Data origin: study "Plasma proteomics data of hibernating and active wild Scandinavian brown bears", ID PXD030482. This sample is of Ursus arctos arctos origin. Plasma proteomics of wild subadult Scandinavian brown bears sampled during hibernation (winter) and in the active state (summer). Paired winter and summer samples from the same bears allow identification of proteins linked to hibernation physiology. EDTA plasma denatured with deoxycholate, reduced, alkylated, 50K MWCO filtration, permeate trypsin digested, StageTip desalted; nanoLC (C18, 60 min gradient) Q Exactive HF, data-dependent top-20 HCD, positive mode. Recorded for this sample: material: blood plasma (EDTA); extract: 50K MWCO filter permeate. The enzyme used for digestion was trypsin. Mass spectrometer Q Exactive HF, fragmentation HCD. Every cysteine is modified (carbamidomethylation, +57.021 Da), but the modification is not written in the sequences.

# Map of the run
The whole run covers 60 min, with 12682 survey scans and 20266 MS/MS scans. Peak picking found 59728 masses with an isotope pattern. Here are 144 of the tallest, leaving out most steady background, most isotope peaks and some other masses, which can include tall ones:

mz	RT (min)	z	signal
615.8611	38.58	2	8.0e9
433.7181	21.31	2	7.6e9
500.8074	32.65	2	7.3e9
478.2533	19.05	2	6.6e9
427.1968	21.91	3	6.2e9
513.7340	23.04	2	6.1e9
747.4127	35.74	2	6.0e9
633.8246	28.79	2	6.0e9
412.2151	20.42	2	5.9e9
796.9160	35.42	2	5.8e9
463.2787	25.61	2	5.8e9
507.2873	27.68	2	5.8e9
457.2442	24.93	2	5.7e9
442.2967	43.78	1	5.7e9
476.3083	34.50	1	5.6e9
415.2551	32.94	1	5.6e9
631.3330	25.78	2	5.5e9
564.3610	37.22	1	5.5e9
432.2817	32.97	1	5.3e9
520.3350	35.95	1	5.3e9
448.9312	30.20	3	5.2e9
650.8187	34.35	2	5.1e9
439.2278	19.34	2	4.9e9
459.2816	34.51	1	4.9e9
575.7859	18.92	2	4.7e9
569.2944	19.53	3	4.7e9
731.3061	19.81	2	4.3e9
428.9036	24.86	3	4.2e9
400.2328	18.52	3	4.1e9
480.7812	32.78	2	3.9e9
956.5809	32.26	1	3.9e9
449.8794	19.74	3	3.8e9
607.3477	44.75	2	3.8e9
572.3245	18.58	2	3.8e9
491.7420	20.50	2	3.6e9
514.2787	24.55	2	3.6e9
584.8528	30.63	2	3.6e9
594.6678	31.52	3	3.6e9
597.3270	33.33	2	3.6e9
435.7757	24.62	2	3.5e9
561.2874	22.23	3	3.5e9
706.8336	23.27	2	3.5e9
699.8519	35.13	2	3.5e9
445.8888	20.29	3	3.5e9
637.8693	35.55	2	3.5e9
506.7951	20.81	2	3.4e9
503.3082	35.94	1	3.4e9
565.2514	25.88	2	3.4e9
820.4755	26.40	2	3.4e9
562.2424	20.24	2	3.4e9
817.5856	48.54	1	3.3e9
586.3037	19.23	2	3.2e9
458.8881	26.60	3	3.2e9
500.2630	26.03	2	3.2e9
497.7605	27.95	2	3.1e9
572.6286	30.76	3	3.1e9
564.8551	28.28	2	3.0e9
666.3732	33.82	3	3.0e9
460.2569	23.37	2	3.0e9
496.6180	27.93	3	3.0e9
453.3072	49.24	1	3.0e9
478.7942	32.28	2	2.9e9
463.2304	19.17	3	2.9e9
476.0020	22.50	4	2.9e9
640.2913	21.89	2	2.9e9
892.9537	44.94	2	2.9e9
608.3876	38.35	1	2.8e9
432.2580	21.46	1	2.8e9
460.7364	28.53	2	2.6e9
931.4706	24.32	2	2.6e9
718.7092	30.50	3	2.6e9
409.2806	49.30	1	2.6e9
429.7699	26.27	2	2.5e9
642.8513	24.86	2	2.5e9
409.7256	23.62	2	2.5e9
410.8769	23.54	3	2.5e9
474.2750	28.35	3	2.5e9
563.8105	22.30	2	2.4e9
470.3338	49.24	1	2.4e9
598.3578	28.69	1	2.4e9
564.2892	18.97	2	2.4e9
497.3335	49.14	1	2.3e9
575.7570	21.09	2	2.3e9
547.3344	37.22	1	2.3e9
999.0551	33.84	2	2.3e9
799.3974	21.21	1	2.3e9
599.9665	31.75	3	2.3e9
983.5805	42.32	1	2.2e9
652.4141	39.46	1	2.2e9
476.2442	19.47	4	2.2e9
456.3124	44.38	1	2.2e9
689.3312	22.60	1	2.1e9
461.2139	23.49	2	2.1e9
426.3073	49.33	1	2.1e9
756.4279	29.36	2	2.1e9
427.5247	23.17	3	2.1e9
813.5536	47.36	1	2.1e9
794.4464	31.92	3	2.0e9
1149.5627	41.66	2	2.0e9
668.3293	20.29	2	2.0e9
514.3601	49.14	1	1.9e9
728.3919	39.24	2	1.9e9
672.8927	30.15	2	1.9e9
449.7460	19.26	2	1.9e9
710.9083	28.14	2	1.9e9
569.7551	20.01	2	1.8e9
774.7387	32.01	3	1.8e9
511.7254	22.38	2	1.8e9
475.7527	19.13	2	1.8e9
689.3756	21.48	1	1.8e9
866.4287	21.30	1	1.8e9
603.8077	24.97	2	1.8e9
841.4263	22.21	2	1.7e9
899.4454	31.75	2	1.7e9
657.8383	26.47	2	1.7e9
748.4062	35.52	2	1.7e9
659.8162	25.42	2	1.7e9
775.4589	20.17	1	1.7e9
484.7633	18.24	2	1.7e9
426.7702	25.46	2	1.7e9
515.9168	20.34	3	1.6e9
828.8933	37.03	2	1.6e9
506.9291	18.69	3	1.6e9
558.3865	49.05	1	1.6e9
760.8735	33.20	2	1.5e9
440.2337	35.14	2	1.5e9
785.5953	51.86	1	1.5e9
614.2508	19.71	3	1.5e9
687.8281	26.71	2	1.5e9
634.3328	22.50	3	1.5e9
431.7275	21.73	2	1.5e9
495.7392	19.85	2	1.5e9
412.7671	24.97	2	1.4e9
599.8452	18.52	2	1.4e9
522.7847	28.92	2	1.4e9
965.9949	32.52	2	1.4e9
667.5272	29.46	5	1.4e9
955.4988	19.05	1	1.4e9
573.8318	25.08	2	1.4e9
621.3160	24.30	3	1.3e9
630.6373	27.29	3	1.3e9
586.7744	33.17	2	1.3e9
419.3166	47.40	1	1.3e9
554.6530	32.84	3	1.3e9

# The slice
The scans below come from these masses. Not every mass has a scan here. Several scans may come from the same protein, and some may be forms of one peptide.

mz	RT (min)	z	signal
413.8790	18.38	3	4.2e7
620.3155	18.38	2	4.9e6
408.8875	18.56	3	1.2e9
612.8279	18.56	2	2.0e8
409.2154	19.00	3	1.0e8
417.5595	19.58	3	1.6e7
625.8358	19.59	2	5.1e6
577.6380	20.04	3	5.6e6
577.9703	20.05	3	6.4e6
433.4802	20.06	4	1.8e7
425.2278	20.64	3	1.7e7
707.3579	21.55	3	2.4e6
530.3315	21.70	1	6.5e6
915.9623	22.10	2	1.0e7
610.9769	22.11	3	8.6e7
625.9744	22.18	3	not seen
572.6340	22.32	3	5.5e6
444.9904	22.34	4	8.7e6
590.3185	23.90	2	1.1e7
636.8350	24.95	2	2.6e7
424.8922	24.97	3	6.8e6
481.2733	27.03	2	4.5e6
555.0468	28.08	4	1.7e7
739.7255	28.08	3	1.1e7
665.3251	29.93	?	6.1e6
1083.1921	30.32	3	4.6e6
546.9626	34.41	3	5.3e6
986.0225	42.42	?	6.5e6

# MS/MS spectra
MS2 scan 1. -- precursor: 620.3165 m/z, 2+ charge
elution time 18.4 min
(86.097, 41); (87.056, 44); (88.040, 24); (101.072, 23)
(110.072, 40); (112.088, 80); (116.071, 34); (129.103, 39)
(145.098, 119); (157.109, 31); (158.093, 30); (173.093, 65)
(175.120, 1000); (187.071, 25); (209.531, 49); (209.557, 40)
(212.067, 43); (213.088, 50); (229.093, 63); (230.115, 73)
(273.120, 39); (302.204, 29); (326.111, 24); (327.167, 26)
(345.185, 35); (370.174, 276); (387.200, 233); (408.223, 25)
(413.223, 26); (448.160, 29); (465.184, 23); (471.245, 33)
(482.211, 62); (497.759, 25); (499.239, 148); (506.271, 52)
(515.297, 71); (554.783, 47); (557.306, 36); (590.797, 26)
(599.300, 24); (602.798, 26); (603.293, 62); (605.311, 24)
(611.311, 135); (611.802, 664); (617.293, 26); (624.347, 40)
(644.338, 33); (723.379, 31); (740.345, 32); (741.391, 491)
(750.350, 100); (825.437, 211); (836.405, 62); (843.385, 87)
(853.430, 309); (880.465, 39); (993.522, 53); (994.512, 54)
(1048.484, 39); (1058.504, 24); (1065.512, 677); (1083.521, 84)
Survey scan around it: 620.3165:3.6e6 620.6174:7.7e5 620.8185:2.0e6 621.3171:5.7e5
Fragment ions:
y1	175.120
y3	387.200
y5	557.306
y6	644.338
y7	741.391
y9++	506.271
b2	229.093
b4	499.239
b7	740.345
b8	853.430
b10	1065.512
y1-H2O	157.109
y1-NH3	158.093
y2-NH3	273.120
y3-NH3	370.174
y7-H2O	723.379
y8-NH3	880.465
y9-H2O	993.522
y9-NH3	994.512
y9-NH3++	497.759
y10-NH3++	554.783
b2-NH3	212.067
b3-NH3	326.111
b4-NH3	482.211
b8-NH3	836.405
b10-NH3	1048.484
a1	87.056
a4	471.245
a8	825.437
parent-H2O++	611.311
parent-NH3++	611.802
internal PD	213.088
immonium L/I	86.097
immonium D	88.040
immonium R-NH3	112.088
Proposed peptides:
1) NNNRPSGIPDR [0.99]
Protein: Ig-like domain-containing protein (A0A452TR36, Ursus maritimus)

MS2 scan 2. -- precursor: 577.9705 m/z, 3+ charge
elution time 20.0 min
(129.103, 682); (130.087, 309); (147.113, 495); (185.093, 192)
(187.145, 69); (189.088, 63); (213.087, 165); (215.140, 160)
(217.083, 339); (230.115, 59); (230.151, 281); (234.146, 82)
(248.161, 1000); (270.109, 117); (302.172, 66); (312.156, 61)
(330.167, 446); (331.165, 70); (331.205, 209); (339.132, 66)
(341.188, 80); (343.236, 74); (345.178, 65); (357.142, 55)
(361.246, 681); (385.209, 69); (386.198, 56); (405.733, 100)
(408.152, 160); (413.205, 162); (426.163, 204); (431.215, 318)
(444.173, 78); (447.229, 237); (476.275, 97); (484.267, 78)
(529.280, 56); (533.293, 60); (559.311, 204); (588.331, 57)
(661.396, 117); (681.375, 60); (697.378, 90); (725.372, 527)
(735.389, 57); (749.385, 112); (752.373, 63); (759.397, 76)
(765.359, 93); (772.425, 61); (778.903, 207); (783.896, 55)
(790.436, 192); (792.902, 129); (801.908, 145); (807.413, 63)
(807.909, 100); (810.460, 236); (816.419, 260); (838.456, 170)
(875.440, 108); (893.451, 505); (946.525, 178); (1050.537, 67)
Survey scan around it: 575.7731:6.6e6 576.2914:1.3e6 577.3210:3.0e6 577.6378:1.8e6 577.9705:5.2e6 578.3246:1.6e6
Fragment ions:
y1	147.113
y2	234.146
y6	681.375
y6++	341.188
y8	893.451
y8++	447.229
y14++	759.397
y15++	816.419
b4	484.267
b7	725.372
b8	838.456
b10	1050.537
b14++	749.385
b15++	792.902
y1-H2O	129.103
y1-NH3	130.087
y8-H2O	875.440
y15-H2O++	807.413
y15-NH3++	807.909
b15-H2O++	783.896
a7	697.378
a8	810.460
Proposed peptides:
1) VNNRPSGIPDRFSGSK selected as M+1 [0.99]
Protein: Ig-like domain-containing protein (A0A452QM74, Ursus americanus)

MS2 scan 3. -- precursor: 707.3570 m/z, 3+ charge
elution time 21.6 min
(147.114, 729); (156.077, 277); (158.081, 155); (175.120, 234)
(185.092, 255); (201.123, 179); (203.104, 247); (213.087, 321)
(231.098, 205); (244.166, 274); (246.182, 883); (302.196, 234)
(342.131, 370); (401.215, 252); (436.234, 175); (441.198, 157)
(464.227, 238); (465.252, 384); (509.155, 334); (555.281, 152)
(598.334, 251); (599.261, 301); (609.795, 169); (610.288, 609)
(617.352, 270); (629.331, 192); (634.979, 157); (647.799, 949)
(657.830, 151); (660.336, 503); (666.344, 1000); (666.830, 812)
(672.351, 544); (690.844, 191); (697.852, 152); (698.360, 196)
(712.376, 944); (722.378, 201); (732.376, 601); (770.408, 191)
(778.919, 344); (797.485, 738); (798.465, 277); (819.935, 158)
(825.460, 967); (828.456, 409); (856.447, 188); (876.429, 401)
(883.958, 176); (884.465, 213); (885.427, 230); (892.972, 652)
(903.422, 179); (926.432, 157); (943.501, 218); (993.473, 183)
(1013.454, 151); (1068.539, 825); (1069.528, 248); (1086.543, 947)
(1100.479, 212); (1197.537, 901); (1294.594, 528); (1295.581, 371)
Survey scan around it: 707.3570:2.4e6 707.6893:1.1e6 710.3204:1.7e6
Fragment ions:
y1	175.120
y3	401.215
y7	926.432
y8	1013.454
y9	1100.479
y10	1197.537
y11	1294.594
y11++	647.799
b6	598.334
b7	712.376
b8	825.460
Proposed peptides:
1) SRGPTVNLPPSSEHCVPER selected as M+1 [0.99]
Protein: Prothrombin (F2, A0A8M1GH29, Ursus maritimus)

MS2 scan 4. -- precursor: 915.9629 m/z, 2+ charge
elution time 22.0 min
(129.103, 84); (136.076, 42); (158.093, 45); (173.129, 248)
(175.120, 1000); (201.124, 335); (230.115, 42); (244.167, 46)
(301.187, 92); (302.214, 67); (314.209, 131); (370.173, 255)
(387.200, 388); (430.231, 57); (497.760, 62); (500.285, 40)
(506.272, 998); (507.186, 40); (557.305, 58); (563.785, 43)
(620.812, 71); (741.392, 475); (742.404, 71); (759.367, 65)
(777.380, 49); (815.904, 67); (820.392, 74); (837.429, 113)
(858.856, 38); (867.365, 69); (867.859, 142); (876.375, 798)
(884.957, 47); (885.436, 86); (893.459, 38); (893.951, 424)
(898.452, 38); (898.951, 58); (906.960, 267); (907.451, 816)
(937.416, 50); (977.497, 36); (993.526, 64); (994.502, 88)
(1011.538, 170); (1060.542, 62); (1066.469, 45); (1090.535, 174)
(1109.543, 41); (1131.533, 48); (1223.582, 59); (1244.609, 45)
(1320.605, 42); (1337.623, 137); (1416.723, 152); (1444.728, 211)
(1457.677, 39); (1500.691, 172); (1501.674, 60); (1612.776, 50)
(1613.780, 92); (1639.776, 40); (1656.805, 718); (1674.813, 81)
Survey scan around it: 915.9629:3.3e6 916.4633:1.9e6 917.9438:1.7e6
Against scan 1, this peptide measures about 591.29 Da heavier. Shared peaks include scan 1's y1, y3, y5, y7 and y9++. Moved by the same mass: scan 1's b2 to 820.392 (b7 here), b4 to 1090.535 (b9 here), b8 to 1444.728 (b13 here), b10 to 1656.805 (b15 here).
Fragment ions:
y1	175.120
y3	387.200
y4	500.285
y5	557.305
y7	741.392
y9	1011.538
y9++	506.272
y10++	563.785
y11++	620.812
y13++	759.367
y14++	815.904
b2	201.124
b3	314.209
b7	820.392
b9	1090.535
b13	1444.728
b15	1656.805
y1-NH3	158.093
y3-NH3	370.173
y9-H2O	993.526
y9-NH3	994.502
y9-NH3++	497.760
y10-NH3	1109.543
y11-NH3	1223.582
y12-NH3	1337.623
y13-NH3	1500.691
y14-NH3	1613.780
b15-NH3	1639.776
a2	173.129
a13	1416.723
parent-H2O++	906.960
parent-NH3++	907.451
internal YNNN[Deamidated]	507.186
immonium Y	136.076
Proposed peptides:
1) TVIYNNN[Deamidated]NRPSGIPDR [0.99]
Protein: Ig-like domain-containing protein (A0A452TR36, Ursus maritimus)

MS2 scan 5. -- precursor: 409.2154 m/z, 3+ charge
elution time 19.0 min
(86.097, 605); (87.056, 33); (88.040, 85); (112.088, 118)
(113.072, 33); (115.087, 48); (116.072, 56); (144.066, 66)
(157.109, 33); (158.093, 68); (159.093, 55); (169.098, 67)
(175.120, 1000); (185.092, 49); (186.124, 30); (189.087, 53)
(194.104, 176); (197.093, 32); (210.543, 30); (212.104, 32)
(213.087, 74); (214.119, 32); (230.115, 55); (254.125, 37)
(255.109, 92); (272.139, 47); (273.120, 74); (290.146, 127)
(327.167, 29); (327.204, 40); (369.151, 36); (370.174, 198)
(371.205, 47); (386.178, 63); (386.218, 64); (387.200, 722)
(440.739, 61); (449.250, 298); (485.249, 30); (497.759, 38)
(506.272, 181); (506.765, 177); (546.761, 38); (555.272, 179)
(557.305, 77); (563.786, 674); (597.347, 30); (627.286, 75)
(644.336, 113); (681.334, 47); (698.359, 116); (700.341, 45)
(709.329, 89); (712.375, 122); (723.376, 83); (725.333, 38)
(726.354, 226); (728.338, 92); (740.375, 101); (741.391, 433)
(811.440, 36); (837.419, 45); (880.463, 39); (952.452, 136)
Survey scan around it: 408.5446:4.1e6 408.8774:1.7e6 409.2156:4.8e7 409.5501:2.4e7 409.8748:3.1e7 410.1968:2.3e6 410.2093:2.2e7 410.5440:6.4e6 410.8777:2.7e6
Fragment ions:
y1	175.120
y2	290.146
y3	387.200
y3++	194.104
y5	557.305
y6	644.336
y7	741.391
y8++	449.250
y9++	506.765
y10++	563.786
b2	214.119
b4	485.249
b7	726.354
y1-H2O	157.109
y1-NH3	158.093
y2-H2O	272.139
y2-NH3	273.120
y3-NH3	370.174
y7-H2O	723.376
y8-NH3	880.463
y8-NH3++	440.739
y9-H2O++	497.759
y10-NH3++	555.272
b2-NH3	197.093
b7-NH3	709.329
a2	186.124
a7	698.359
internal PS	185.092
internal PD	213.087
internal NN[Deamidated]R	386.178
immonium L/I	86.097
immonium N	87.056
immonium D	88.040
immonium R-NH3	112.088
Proposed peptides:
1) VNN[Deamidated]RPSGIPDR [0.95]
Protein: Ig-like domain-containing protein (A0A452QM74, Ursus americanus)

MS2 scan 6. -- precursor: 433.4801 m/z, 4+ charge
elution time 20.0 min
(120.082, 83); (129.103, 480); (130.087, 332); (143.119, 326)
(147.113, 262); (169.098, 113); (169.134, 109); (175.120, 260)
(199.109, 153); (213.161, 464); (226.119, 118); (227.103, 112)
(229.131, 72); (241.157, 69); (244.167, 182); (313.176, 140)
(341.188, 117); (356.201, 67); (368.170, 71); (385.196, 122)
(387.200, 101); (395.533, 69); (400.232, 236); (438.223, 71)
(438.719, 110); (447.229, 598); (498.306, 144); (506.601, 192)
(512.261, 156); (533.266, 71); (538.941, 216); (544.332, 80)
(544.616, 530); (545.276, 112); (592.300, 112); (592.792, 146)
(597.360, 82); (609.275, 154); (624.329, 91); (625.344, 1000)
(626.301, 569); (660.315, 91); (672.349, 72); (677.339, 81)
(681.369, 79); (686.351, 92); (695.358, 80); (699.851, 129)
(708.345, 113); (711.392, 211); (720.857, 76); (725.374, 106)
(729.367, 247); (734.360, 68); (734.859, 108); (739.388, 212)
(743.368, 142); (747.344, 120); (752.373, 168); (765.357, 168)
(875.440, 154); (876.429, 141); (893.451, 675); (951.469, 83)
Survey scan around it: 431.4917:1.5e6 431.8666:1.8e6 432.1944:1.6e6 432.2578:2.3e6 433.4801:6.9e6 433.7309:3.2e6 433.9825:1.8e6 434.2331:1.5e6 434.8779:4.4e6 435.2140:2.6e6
Fragment ions:
y1	147.113
y6	681.369
y6++	341.188
y8	893.451
y8++	447.229
y12++	624.329
y14+++	506.601
y15+++	544.616
b7	725.374
y1-H2O	129.103
y1-NH3	130.087
y8-H2O	875.440
y8-NH3	876.429
y8-H2O++	438.223
y8-NH3++	438.719
b7-NH3	708.345
internal NNR	385.196
internal PDRFSG	660.315
immonium F	120.082
Proposed peptides:
1) VNNRPSGIPDRFSGSK [0.99]
Protein: Ig-like domain-containing protein (A0A452QM74, Ursus americanus)

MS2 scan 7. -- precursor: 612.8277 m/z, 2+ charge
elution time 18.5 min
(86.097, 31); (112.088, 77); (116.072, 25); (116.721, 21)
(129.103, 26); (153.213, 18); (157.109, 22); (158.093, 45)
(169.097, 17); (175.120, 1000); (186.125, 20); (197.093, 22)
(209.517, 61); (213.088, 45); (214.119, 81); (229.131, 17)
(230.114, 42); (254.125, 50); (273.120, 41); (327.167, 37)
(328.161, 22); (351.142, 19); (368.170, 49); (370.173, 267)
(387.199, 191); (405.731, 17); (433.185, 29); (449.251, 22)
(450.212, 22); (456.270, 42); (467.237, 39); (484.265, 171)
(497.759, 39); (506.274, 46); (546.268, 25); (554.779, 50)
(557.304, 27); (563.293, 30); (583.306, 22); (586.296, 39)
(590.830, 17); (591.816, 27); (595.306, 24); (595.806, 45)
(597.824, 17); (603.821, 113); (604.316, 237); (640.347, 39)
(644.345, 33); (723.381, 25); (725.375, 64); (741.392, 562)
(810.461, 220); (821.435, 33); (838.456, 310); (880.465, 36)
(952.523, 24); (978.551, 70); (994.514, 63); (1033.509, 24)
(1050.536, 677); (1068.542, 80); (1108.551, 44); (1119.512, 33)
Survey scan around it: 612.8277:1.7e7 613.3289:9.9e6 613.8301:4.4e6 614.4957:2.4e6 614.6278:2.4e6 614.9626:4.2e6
Against scan 5, the neutral mass is about 0.98 Da lighter. Shared peaks include scan 5's b2, y1, y3, y5, y6, y7 and y8++. Moved by the same mass, divided by the ion's charge: scan 5's b4 to 484.265, b7 to 725.375, y9++ to 506.274, y10++ to 563.293.
Fragment ions:
y1	175.120
y3	387.199
y5	557.304
y6	644.345
y7	741.392
y8++	449.251
y9++	506.274
y10++	563.293
b2	214.119
b3	328.161
b4	484.265
b7	725.375
b8	838.456
b10	1050.536
y1-H2O	157.109
y1-NH3	158.093
y2-NH3	273.120
y3-NH3	370.173
y7-H2O	723.381
y8-NH3	880.465
y9-NH3	994.514
y9-NH3++	497.759
y10-NH3	1108.551
y10-NH3++	554.779
b2-NH3	197.093
b4-NH3	467.237
b8-NH3	821.435
b10-NH3	1033.509
a2	186.125
a4	456.270
a8	810.461
parent-H2O++	603.821
parent-NH3++	604.316
internal PD	213.088
immonium L/I	86.097
immonium R-NH3	112.088
Proposed peptides:
1) VNNRPSGIPDR [0.99]
Protein: Ig-like domain-containing protein (A0A452QM74, Ursus americanus)

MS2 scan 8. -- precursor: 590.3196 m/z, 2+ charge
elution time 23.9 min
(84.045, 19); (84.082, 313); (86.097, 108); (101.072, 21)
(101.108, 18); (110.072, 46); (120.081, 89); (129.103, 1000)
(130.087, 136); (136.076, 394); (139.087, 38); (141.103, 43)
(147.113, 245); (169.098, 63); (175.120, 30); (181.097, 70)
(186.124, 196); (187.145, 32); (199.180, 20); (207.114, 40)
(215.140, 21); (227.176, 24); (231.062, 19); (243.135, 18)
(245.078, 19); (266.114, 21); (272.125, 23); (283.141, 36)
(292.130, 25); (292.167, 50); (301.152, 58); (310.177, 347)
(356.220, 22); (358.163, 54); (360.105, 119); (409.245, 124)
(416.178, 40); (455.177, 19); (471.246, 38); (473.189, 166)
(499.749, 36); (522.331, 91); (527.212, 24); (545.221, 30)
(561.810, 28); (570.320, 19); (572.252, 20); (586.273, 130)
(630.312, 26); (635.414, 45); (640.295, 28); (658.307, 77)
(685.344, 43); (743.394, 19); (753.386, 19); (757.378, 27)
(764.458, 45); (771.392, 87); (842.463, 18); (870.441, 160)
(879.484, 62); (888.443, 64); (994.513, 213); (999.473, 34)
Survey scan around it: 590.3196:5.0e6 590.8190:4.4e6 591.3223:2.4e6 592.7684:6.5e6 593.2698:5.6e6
Fragment ions:
y1	147.113
y2	310.177
y3	409.245
y4	522.331
y5	635.414
y6	764.458
y7	879.484
y8	994.513
y9++	561.810
b2	186.124
b3	301.152
b4	416.178
b5	545.221
b6	658.307
b7	771.392
y1-H2O	129.103
y1-NH3	130.087
y2-H2O	292.167
b2-NH3	169.098
b3-H2O	283.141
b5-H2O	527.212
b6-H2O	640.295
b7-H2O	753.386
a6	630.312
a7	743.394
internal IL-CO	199.180
internal EI-CO	215.140
internal IL	227.176
internal DN[Deamidated]	231.062
internal EI	243.135
internal N[Deamidated]E	245.078
internal EIL	356.220
internal N[Deamidated]EI	358.163
internal DN[Deamidated]E	360.105
internal N[Deamidated]EIL	471.246
internal DN[Deamidated]EI	473.189
immonium E-H2O	84.045
immonium K-NH3	84.082
immonium L/I	86.097
immonium K	101.108
immonium Y	136.076
Proposed peptides:
1) GKDN[Deamidated]EILVYK [0.99]
Protein: Pentraxin family member (APCS, A0A452RBJ4, Ursus americanus)

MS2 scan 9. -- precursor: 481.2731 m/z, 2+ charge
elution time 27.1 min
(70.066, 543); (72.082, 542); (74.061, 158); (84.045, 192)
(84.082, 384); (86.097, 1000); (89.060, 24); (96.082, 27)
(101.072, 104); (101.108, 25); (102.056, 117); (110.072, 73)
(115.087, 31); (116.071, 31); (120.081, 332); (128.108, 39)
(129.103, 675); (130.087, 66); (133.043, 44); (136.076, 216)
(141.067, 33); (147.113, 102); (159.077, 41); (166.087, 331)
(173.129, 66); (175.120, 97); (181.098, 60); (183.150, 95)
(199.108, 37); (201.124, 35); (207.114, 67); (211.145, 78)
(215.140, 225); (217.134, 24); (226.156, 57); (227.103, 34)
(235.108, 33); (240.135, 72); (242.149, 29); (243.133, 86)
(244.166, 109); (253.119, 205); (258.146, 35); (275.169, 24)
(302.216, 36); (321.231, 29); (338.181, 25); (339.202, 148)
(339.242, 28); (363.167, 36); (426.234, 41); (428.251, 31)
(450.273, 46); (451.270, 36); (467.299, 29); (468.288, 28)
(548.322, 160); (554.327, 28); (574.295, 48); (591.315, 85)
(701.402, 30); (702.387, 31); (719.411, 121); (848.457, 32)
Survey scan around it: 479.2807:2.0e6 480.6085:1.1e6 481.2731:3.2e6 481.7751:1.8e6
Fragment ions:
y1	166.087
y2	253.119
y5	591.315
y6	719.411
y7	848.457
b2	243.133
b4	468.288
y2-H2O	235.108
y3-H2O	363.167
y6-H2O	701.402
y6-NH3	702.387
b4-H2O	450.273
a2	215.140
internal PL-CO	183.150
internal PL	211.145
internal KP	226.156
internal EK-H2O	240.135
internal LQ	242.149
internal EK	258.146
internal PLQ	339.202
internal KPL	339.242
internal PLQS	426.234
internal KPLQ	467.299
immonium P	70.066
immonium E-H2O	84.045
immonium K-NH3	84.082
immonium L/I	86.097
immonium Q	101.072
immonium K	101.108
immonium E	102.056
immonium F	120.081
Proposed peptides:
1) LEKPLQSF [0.99]
Protein: Pentraxin family member (APCS, A0A452RBJ4, Ursus americanus)

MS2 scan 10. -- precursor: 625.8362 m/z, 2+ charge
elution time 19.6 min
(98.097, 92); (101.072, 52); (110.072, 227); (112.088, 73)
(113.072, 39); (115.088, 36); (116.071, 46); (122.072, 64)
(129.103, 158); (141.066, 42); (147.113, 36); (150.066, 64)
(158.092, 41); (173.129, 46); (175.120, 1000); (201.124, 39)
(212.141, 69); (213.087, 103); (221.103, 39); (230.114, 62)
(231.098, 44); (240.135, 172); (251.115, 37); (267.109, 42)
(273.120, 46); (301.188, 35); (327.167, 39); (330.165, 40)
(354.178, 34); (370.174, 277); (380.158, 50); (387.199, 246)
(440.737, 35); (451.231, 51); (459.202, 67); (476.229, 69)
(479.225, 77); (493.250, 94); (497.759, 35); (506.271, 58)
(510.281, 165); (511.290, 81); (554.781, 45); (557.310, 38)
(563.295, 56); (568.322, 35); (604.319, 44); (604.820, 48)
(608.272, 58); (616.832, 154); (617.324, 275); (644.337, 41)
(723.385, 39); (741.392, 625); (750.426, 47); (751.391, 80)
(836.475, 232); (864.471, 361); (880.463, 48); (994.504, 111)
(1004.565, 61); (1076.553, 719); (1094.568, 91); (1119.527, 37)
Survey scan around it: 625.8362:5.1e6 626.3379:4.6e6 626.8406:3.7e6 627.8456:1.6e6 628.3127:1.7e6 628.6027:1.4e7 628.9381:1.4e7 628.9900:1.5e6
Relative to scan 7, the neutral mass is about 26.02 Da heavier. The peaks in common include scan 7's y1, y3, y5, y6, y7, y9++ and y10++. Shifted by that mass: that scan's b2 to 240.135, b3 to 354.178, b4 to 510.281, b7 to 751.391, b8 to 864.471.
Fragment ions:
y1	175.120
y3	387.199
y5	557.310
y6	644.337
y7	741.392
y9++	506.271
y10++	563.295
b2	240.135
b3	354.178
b4	510.281
b7	751.391
b8	864.471
b10	1076.553
y1-NH3	158.092
y2-NH3	273.120
y3-NH3	370.174
y7-H2O	723.385
y8-NH3	880.463
y8-NH3++	440.737
y9-NH3	994.504
y9-NH3++	497.759
y10-NH3++	554.781
b4-NH3	493.250
a1	98.097
a2	212.141
a8	836.475
parent-H2O++	616.832
parent-NH3++	617.324
internal PD	213.087
immonium R-NH3	112.088
Proposed peptides:
1) [Delta:H(2)C(2)]-VNNRPSGIPDR [0.90]
Protein: Ig-like domain-containing protein (A0A452QM74, Ursus americanus)

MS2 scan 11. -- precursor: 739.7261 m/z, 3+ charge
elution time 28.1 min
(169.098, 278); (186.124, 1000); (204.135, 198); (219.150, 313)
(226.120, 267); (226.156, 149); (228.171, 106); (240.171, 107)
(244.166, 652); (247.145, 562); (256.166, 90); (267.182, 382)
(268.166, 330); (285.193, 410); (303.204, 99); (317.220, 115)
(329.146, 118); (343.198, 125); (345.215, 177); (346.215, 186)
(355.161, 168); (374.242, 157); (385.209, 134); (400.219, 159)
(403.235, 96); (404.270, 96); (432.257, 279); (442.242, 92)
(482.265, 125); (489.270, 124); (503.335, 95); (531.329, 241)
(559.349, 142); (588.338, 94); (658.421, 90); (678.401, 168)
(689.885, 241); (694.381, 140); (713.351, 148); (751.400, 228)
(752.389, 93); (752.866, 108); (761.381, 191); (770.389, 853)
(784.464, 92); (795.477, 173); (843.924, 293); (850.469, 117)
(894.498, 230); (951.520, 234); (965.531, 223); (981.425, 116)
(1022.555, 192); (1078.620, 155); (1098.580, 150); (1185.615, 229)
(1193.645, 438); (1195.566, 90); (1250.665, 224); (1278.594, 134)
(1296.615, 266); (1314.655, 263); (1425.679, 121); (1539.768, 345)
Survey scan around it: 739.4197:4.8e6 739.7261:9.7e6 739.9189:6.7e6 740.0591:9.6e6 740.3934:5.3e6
Fragment ions:
y2	244.166
y3	345.215
y5	559.349
y6	658.421
y7	795.477
y10	1098.580
y11	1185.615
y12	1314.655
y14	1539.768
y14++	770.389
y15++	843.924
b2	186.124
b3	285.193
b4	432.257
b5	531.329
b6	678.401
y2-H2O	226.156
y13-NH3	1425.679
y13-NH3++	713.351
y14-H2O++	761.381
b2-NH3	169.098
b3-H2O	267.182
b3-NH3	268.166
a4	404.270
a5	503.335
internal VF-CO	219.150
internal PQ	226.120
internal KV	228.171
internal VF	247.145
internal VFV	346.215
internal PQE	355.161
Proposed peptides:
1) GKVFVFPQESSTDHVTLTPK [0.99]
Protein: Pentraxin family member (APCS, A0A452RBJ4, Ursus americanus)

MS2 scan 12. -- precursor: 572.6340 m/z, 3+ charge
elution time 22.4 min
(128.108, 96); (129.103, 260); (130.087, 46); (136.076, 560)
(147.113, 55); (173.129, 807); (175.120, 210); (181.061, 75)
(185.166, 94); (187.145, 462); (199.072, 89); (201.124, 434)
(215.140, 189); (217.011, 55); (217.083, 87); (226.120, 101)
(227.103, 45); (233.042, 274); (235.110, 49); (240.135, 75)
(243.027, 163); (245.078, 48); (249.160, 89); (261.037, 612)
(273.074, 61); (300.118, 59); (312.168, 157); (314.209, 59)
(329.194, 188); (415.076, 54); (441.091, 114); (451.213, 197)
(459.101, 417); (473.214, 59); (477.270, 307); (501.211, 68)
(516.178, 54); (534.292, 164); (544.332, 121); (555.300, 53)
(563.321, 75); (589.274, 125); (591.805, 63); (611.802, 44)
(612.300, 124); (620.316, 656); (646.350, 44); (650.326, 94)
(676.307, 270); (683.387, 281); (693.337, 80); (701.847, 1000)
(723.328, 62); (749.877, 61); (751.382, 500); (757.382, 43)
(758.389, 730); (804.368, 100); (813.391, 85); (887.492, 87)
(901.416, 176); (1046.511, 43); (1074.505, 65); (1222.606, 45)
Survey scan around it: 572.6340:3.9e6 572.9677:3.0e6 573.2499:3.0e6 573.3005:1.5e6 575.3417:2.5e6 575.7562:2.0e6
Fragment ions:
y1	175.120
y3	329.194
y7	683.387
y11++	591.805
y12++	620.316
y13++	701.847
y14++	751.382
b2	215.140
b3	314.209
b4	477.270
b5	534.292
y3-NH3	312.168
y12-NH3	1222.606
y12-NH3++	611.802
y13-NH3++	693.337
a2	187.145
immonium Y	136.076
Proposed peptides:
1) TIVYGDNNRPSGIPGR [0.40]

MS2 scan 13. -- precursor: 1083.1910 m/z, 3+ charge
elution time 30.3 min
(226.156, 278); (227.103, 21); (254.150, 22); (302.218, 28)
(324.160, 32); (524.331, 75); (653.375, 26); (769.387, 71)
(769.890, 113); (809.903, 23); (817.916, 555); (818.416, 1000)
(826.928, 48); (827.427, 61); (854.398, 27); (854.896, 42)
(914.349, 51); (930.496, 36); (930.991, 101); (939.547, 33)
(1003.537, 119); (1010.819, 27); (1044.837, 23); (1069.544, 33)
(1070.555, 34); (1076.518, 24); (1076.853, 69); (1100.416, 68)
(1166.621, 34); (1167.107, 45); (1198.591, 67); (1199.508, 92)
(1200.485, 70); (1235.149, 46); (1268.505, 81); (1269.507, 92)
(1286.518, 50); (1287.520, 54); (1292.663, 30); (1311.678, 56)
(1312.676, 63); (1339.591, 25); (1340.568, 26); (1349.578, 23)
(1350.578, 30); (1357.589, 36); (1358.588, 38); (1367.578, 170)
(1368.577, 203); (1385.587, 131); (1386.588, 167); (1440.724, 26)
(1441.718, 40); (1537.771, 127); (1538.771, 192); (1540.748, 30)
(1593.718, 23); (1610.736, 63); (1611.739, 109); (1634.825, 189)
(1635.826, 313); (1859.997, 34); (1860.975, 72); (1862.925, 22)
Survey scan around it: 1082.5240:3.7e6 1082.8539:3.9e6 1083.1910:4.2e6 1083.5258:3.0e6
Fragment ions: -
Proposed peptides: none found

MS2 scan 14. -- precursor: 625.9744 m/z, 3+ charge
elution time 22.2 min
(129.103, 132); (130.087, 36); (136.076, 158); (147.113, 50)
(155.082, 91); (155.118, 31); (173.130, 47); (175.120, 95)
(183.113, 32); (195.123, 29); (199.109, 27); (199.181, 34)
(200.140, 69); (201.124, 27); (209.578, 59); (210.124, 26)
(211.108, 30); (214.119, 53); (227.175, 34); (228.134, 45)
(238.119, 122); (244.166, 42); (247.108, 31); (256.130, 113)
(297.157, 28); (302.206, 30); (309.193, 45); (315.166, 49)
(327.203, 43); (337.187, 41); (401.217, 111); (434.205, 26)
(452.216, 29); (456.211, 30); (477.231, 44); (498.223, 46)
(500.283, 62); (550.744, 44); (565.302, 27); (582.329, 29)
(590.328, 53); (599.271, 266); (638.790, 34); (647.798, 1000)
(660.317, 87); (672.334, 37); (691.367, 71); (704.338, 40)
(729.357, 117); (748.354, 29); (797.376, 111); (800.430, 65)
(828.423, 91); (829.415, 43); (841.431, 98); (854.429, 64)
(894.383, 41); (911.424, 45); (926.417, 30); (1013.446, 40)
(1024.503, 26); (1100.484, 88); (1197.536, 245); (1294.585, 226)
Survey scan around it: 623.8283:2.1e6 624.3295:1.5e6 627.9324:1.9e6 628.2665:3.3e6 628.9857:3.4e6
Fragment ions:
y1	175.120
y3	401.217
y4	500.283
y5	660.317
y6	797.376
y7	926.417
y8	1013.446
y9	1100.484
y9++	550.744
y10	1197.536
y10++	599.271
y11	1294.585
y11++	647.798
y12++	704.338
b2	155.082
b3	256.130
b6	582.329
y8-H2O++	498.223
y11-H2O++	638.790
b3-H2O	238.119
b4-H2O	337.187
b5-NH3	452.216
b6-NH3	565.302
a3	228.134
internal TV-CO	173.130
internal TV-H2O	183.113
internal PT	199.109
internal TV	201.124
internal VN	214.119
internal TVN-H2O	297.157
internal TVN	315.166
internal VNL	327.203
Proposed peptides:
1) GPTVNLPPSSEHCVPER [0.99]
Protein: Prothrombin (F2, A0A8M1GH29, Ursus maritimus)

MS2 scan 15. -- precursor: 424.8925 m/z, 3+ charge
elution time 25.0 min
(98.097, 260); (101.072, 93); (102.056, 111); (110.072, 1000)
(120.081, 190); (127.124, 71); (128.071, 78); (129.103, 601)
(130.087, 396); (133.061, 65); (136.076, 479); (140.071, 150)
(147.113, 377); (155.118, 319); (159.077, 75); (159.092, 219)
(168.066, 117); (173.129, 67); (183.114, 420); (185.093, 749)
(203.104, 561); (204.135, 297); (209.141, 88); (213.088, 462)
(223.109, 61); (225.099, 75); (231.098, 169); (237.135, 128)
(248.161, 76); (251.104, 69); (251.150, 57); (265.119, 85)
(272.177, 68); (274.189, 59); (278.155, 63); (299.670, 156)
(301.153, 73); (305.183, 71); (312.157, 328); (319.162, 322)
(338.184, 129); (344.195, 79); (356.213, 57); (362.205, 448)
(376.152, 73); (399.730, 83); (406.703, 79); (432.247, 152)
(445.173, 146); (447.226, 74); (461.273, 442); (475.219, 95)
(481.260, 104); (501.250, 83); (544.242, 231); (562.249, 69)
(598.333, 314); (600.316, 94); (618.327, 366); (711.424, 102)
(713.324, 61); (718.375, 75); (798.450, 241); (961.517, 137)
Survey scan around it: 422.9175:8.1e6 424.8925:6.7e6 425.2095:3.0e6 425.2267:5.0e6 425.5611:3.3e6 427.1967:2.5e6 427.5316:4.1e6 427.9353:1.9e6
Fragment ions:
y1	147.113
y2	248.161
y3	305.183
y4	362.205
y5	461.273
y6	598.333
y6++	299.670
y7	711.424
y7++	356.213
y8	798.450
y8++	399.730
y9	961.517
y9++	481.260
b2	183.114
b3	312.157
b4	475.219
b5	562.249
b7++	406.703
y1-H2O	129.103
y1-NH3	130.087
y4-H2O	344.195
b5-H2O	544.242
b8-H2O++	447.226
a1	98.097
a2	155.118
internal GT	159.077
internal HV-CO	209.141
internal YS-CO	223.109
internal HV	237.135
internal YS	251.104
internal LH	251.150
internal SLH	338.184
internal YSLH	501.250
immonium E	102.056
immonium H	110.072
immonium Y	136.076
Proposed peptides:
1) [Delta:H(2)C(2)]-VGEYSLHVGGTK [0.90]
Protein: Pentraxin family member (APCS, A0A452RBJ4, Ursus americanus)

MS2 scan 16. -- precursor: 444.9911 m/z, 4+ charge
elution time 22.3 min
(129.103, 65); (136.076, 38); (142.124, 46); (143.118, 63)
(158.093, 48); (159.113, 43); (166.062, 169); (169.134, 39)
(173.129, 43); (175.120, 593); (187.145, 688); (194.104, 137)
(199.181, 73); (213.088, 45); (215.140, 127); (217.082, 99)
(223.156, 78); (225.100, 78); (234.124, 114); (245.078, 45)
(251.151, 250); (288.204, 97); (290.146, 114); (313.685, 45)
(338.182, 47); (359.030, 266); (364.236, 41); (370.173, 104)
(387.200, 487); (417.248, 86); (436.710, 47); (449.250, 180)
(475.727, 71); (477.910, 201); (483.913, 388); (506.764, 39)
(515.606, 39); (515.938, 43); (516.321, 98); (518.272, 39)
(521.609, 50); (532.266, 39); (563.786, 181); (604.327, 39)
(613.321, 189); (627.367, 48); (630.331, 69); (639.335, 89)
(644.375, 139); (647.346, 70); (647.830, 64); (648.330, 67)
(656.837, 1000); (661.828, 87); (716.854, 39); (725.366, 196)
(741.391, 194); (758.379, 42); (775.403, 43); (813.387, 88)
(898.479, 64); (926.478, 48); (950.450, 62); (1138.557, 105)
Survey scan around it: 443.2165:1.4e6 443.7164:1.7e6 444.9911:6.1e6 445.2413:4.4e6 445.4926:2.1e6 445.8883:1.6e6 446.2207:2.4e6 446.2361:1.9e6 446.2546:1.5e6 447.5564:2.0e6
Fragment ions:
y1	175.120
y2	290.146
y3	387.200
y3++	194.104
y7	741.391
y8++	449.250
y13++	725.366
y13+++	483.913
y14+++	521.609
b2	215.140
b12++	639.335
y1-NH3	158.093
y3-NH3	370.173
y13-NH3++	716.854
b12-H2O++	630.331
a2	187.145
internal PD	213.088
immonium Y	136.076
Proposed peptides:
1) TIIYSTSNRPSGIPDR [0.90]
Protein: Ig-like domain-containing protein (A0A452RJL6, Ursus americanus)

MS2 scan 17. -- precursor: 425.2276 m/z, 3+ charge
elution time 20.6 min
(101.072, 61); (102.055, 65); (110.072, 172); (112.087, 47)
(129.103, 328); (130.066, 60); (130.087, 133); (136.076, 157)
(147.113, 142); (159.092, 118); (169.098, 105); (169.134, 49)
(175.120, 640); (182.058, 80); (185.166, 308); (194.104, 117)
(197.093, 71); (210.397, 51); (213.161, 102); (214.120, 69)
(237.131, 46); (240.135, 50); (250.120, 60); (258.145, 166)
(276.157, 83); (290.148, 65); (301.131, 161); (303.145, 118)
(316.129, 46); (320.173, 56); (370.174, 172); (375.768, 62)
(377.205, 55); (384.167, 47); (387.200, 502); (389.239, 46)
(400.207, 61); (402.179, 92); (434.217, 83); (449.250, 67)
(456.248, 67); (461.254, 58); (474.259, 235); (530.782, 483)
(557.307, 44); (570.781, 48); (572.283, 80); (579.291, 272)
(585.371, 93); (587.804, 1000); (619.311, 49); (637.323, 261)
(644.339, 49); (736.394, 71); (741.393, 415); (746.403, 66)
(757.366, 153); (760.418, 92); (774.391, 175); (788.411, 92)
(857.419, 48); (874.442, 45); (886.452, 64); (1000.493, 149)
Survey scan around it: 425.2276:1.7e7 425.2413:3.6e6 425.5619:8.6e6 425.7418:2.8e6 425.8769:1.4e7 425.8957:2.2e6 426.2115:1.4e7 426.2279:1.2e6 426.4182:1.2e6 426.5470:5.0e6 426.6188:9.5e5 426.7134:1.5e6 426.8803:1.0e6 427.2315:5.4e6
Fragment ions:
y1	175.120
y2	290.148
y3	387.200
y3++	194.104
y5	557.307
y6	644.339
y7	741.393
y8++	449.250
y9++	530.782
y10++	587.804
b2	214.120
b7	774.391
y3-NH3	370.174
y10-NH3++	579.291
b2-NH3	197.093
b7-NH3	757.366
a7	746.403
internal SGI-H2O	240.135
internal SGI	258.145
internal YR	320.173
internal NYR	434.217
immonium R-NH3	112.087
immonium Y	136.076
Proposed peptides:
1) VNYRPSGIPDR [0.75]

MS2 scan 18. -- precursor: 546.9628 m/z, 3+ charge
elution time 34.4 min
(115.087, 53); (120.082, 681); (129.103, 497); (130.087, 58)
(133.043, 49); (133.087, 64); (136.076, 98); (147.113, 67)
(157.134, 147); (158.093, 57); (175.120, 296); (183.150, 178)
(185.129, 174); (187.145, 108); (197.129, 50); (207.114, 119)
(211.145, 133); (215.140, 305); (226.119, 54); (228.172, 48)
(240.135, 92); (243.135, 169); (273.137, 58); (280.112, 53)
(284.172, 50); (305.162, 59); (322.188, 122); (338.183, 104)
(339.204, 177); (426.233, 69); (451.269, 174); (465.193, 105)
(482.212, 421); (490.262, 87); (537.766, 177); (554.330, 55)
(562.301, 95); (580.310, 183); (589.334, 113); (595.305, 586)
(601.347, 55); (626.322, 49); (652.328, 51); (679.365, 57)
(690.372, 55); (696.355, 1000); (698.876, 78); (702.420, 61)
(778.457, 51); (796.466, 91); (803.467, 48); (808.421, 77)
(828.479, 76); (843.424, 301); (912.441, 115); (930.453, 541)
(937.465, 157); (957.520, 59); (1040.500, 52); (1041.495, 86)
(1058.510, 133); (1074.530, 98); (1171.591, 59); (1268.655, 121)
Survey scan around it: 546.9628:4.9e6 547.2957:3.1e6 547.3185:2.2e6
Relative to scan 9, the neutral mass is about 677.33 Da heavier. Recurring here: scan 9's b2. Moved by the same mass: that scan's y1 to 843.424 (y6 here), y2 to 930.453 (y7 here), y5 to 1268.655 (y10 here).
Fragment ions:
y1	175.120
y2	322.188
y3	482.212
y4	595.305
y5	696.355
y6	843.424
y7	930.453
y8	1058.510
y9	1171.591
y10	1268.655
y11++	698.876
b2	243.135
b7	796.466
y1-NH3	158.093
y2-NH3	305.162
y3-NH3	465.193
y7-H2O	912.441
y8-H2O	1040.500
y8-NH3	1041.495
y10-NH3++	626.322
y11-NH3++	690.372
b7-H2O	778.457
a2	215.140
internal PL-CO	183.150
internal PL	211.145
internal PLQ	339.204
internal PLQS	426.233
immonium F	120.082
immonium C(cam)	133.043
Proposed peptides:
1) LEKPLQSFTLCFR [0.99]
Protein: Pentraxin family member (APCS, A0A452RBJ4, Ursus americanus)
Probable second peptide in the scan: KVPQVSTPTLVEVSR (3+), giving b2 228.172, y4 490.262, y5 589.334, y6 702.420, y7 803.467

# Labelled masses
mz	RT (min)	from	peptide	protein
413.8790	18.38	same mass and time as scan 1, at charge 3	NNNRPSGIPDR	Ig-like domain-containing protein (A0A452TR36)
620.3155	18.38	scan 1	NNNRPSGIPDR	Ig-like domain-containing protein (A0A452TR36)
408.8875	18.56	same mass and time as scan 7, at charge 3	VNNRPSGIPDR	Ig-like domain-containing protein (A0A452QM74)
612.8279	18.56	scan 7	VNNRPSGIPDR	Ig-like domain-containing protein (A0A452QM74)
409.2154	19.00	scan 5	VNN[Deamidated]RPSGIPDR	Ig-like domain-containing protein (A0A452QM74)
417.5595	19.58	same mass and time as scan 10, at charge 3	[Delta:H(2)C(2)]-VNNRPSGIPDR	Ig-like domain-containing protein (A0A452QM74)
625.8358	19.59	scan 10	[Delta:H(2)C(2)]-VNNRPSGIPDR	Ig-like domain-containing protein (A0A452QM74)
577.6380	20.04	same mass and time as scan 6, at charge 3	VNNRPSGIPDRFSGSK	Ig-like domain-containing protein (A0A452QM74)
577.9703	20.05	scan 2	VNNRPSGIPDRFSGSK selected as M+1	Ig-like domain-containing protein (A0A452QM74)
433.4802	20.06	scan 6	VNNRPSGIPDRFSGSK	Ig-like domain-containing protein (A0A452QM74)
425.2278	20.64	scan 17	VNYRPSGIPDR (uncertain)	-
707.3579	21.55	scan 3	SRGPTVNLPPSSEHCVPER selected as M+1	Prothrombin (A0A8M1GH29)
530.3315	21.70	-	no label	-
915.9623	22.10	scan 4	TVIYNNN[Deamidated]NRPSGIPDR	Ig-like domain-containing protein (A0A452TR36)
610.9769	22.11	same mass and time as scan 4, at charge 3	TVIYNNN[Deamidated]NRPSGIPDR	Ig-like domain-containing protein (A0A452TR36)
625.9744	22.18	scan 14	GPTVNLPPSSEHCVPER	Prothrombin (A0A8M1GH29)
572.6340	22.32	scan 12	TIVYGDNNRPSGIPGR (only a guess)	-
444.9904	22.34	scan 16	TIIYSTSNRPSGIPDR	Ig-like domain-containing protein (A0A452RJL6)
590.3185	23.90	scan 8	GKDN[Deamidated]EILVYK	APCS
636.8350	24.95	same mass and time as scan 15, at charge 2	[Delta:H(2)C(2)]-VGEYSLHVGGTK	APCS
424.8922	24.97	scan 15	[Delta:H(2)C(2)]-VGEYSLHVGGTK	APCS
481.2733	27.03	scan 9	LEKPLQSF	APCS
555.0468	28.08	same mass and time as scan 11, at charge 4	GKVFVFPQESSTDHVTLTPK	APCS
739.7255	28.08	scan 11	GKVFVFPQESSTDHVTLTPK	APCS
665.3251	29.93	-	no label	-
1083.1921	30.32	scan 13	no label	-
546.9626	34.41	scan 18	LEKPLQSFTLCFR	APCS
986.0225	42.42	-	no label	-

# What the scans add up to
- Scans 1 and 4: 2 peptides of Ig-like domain-containing protein (A0A452TR36, Ursus maritimus). These scans cover residues 47-62 of its 104 residues.
- Scans 2, 5, 6, 7 and 10: 2 peptides of Ig-like domain-containing protein (A0A452QM74, Ursus americanus). These scans cover residues 72-87 of its 151 residues.
- Scans 3 and 14: 2 peptides of Prothrombin (F2, A0A8M1GH29, Ursus maritimus). These scans cover residues 201-219 of its 623 residues.
- Scans 8, 9, 11, 15 and 18: 5 peptides of Pentraxin family member (APCS, A0A452RBJ4, Ursus americanus). These scans cover residues 25-57, 75-84 and 87-98 of its 224 residues.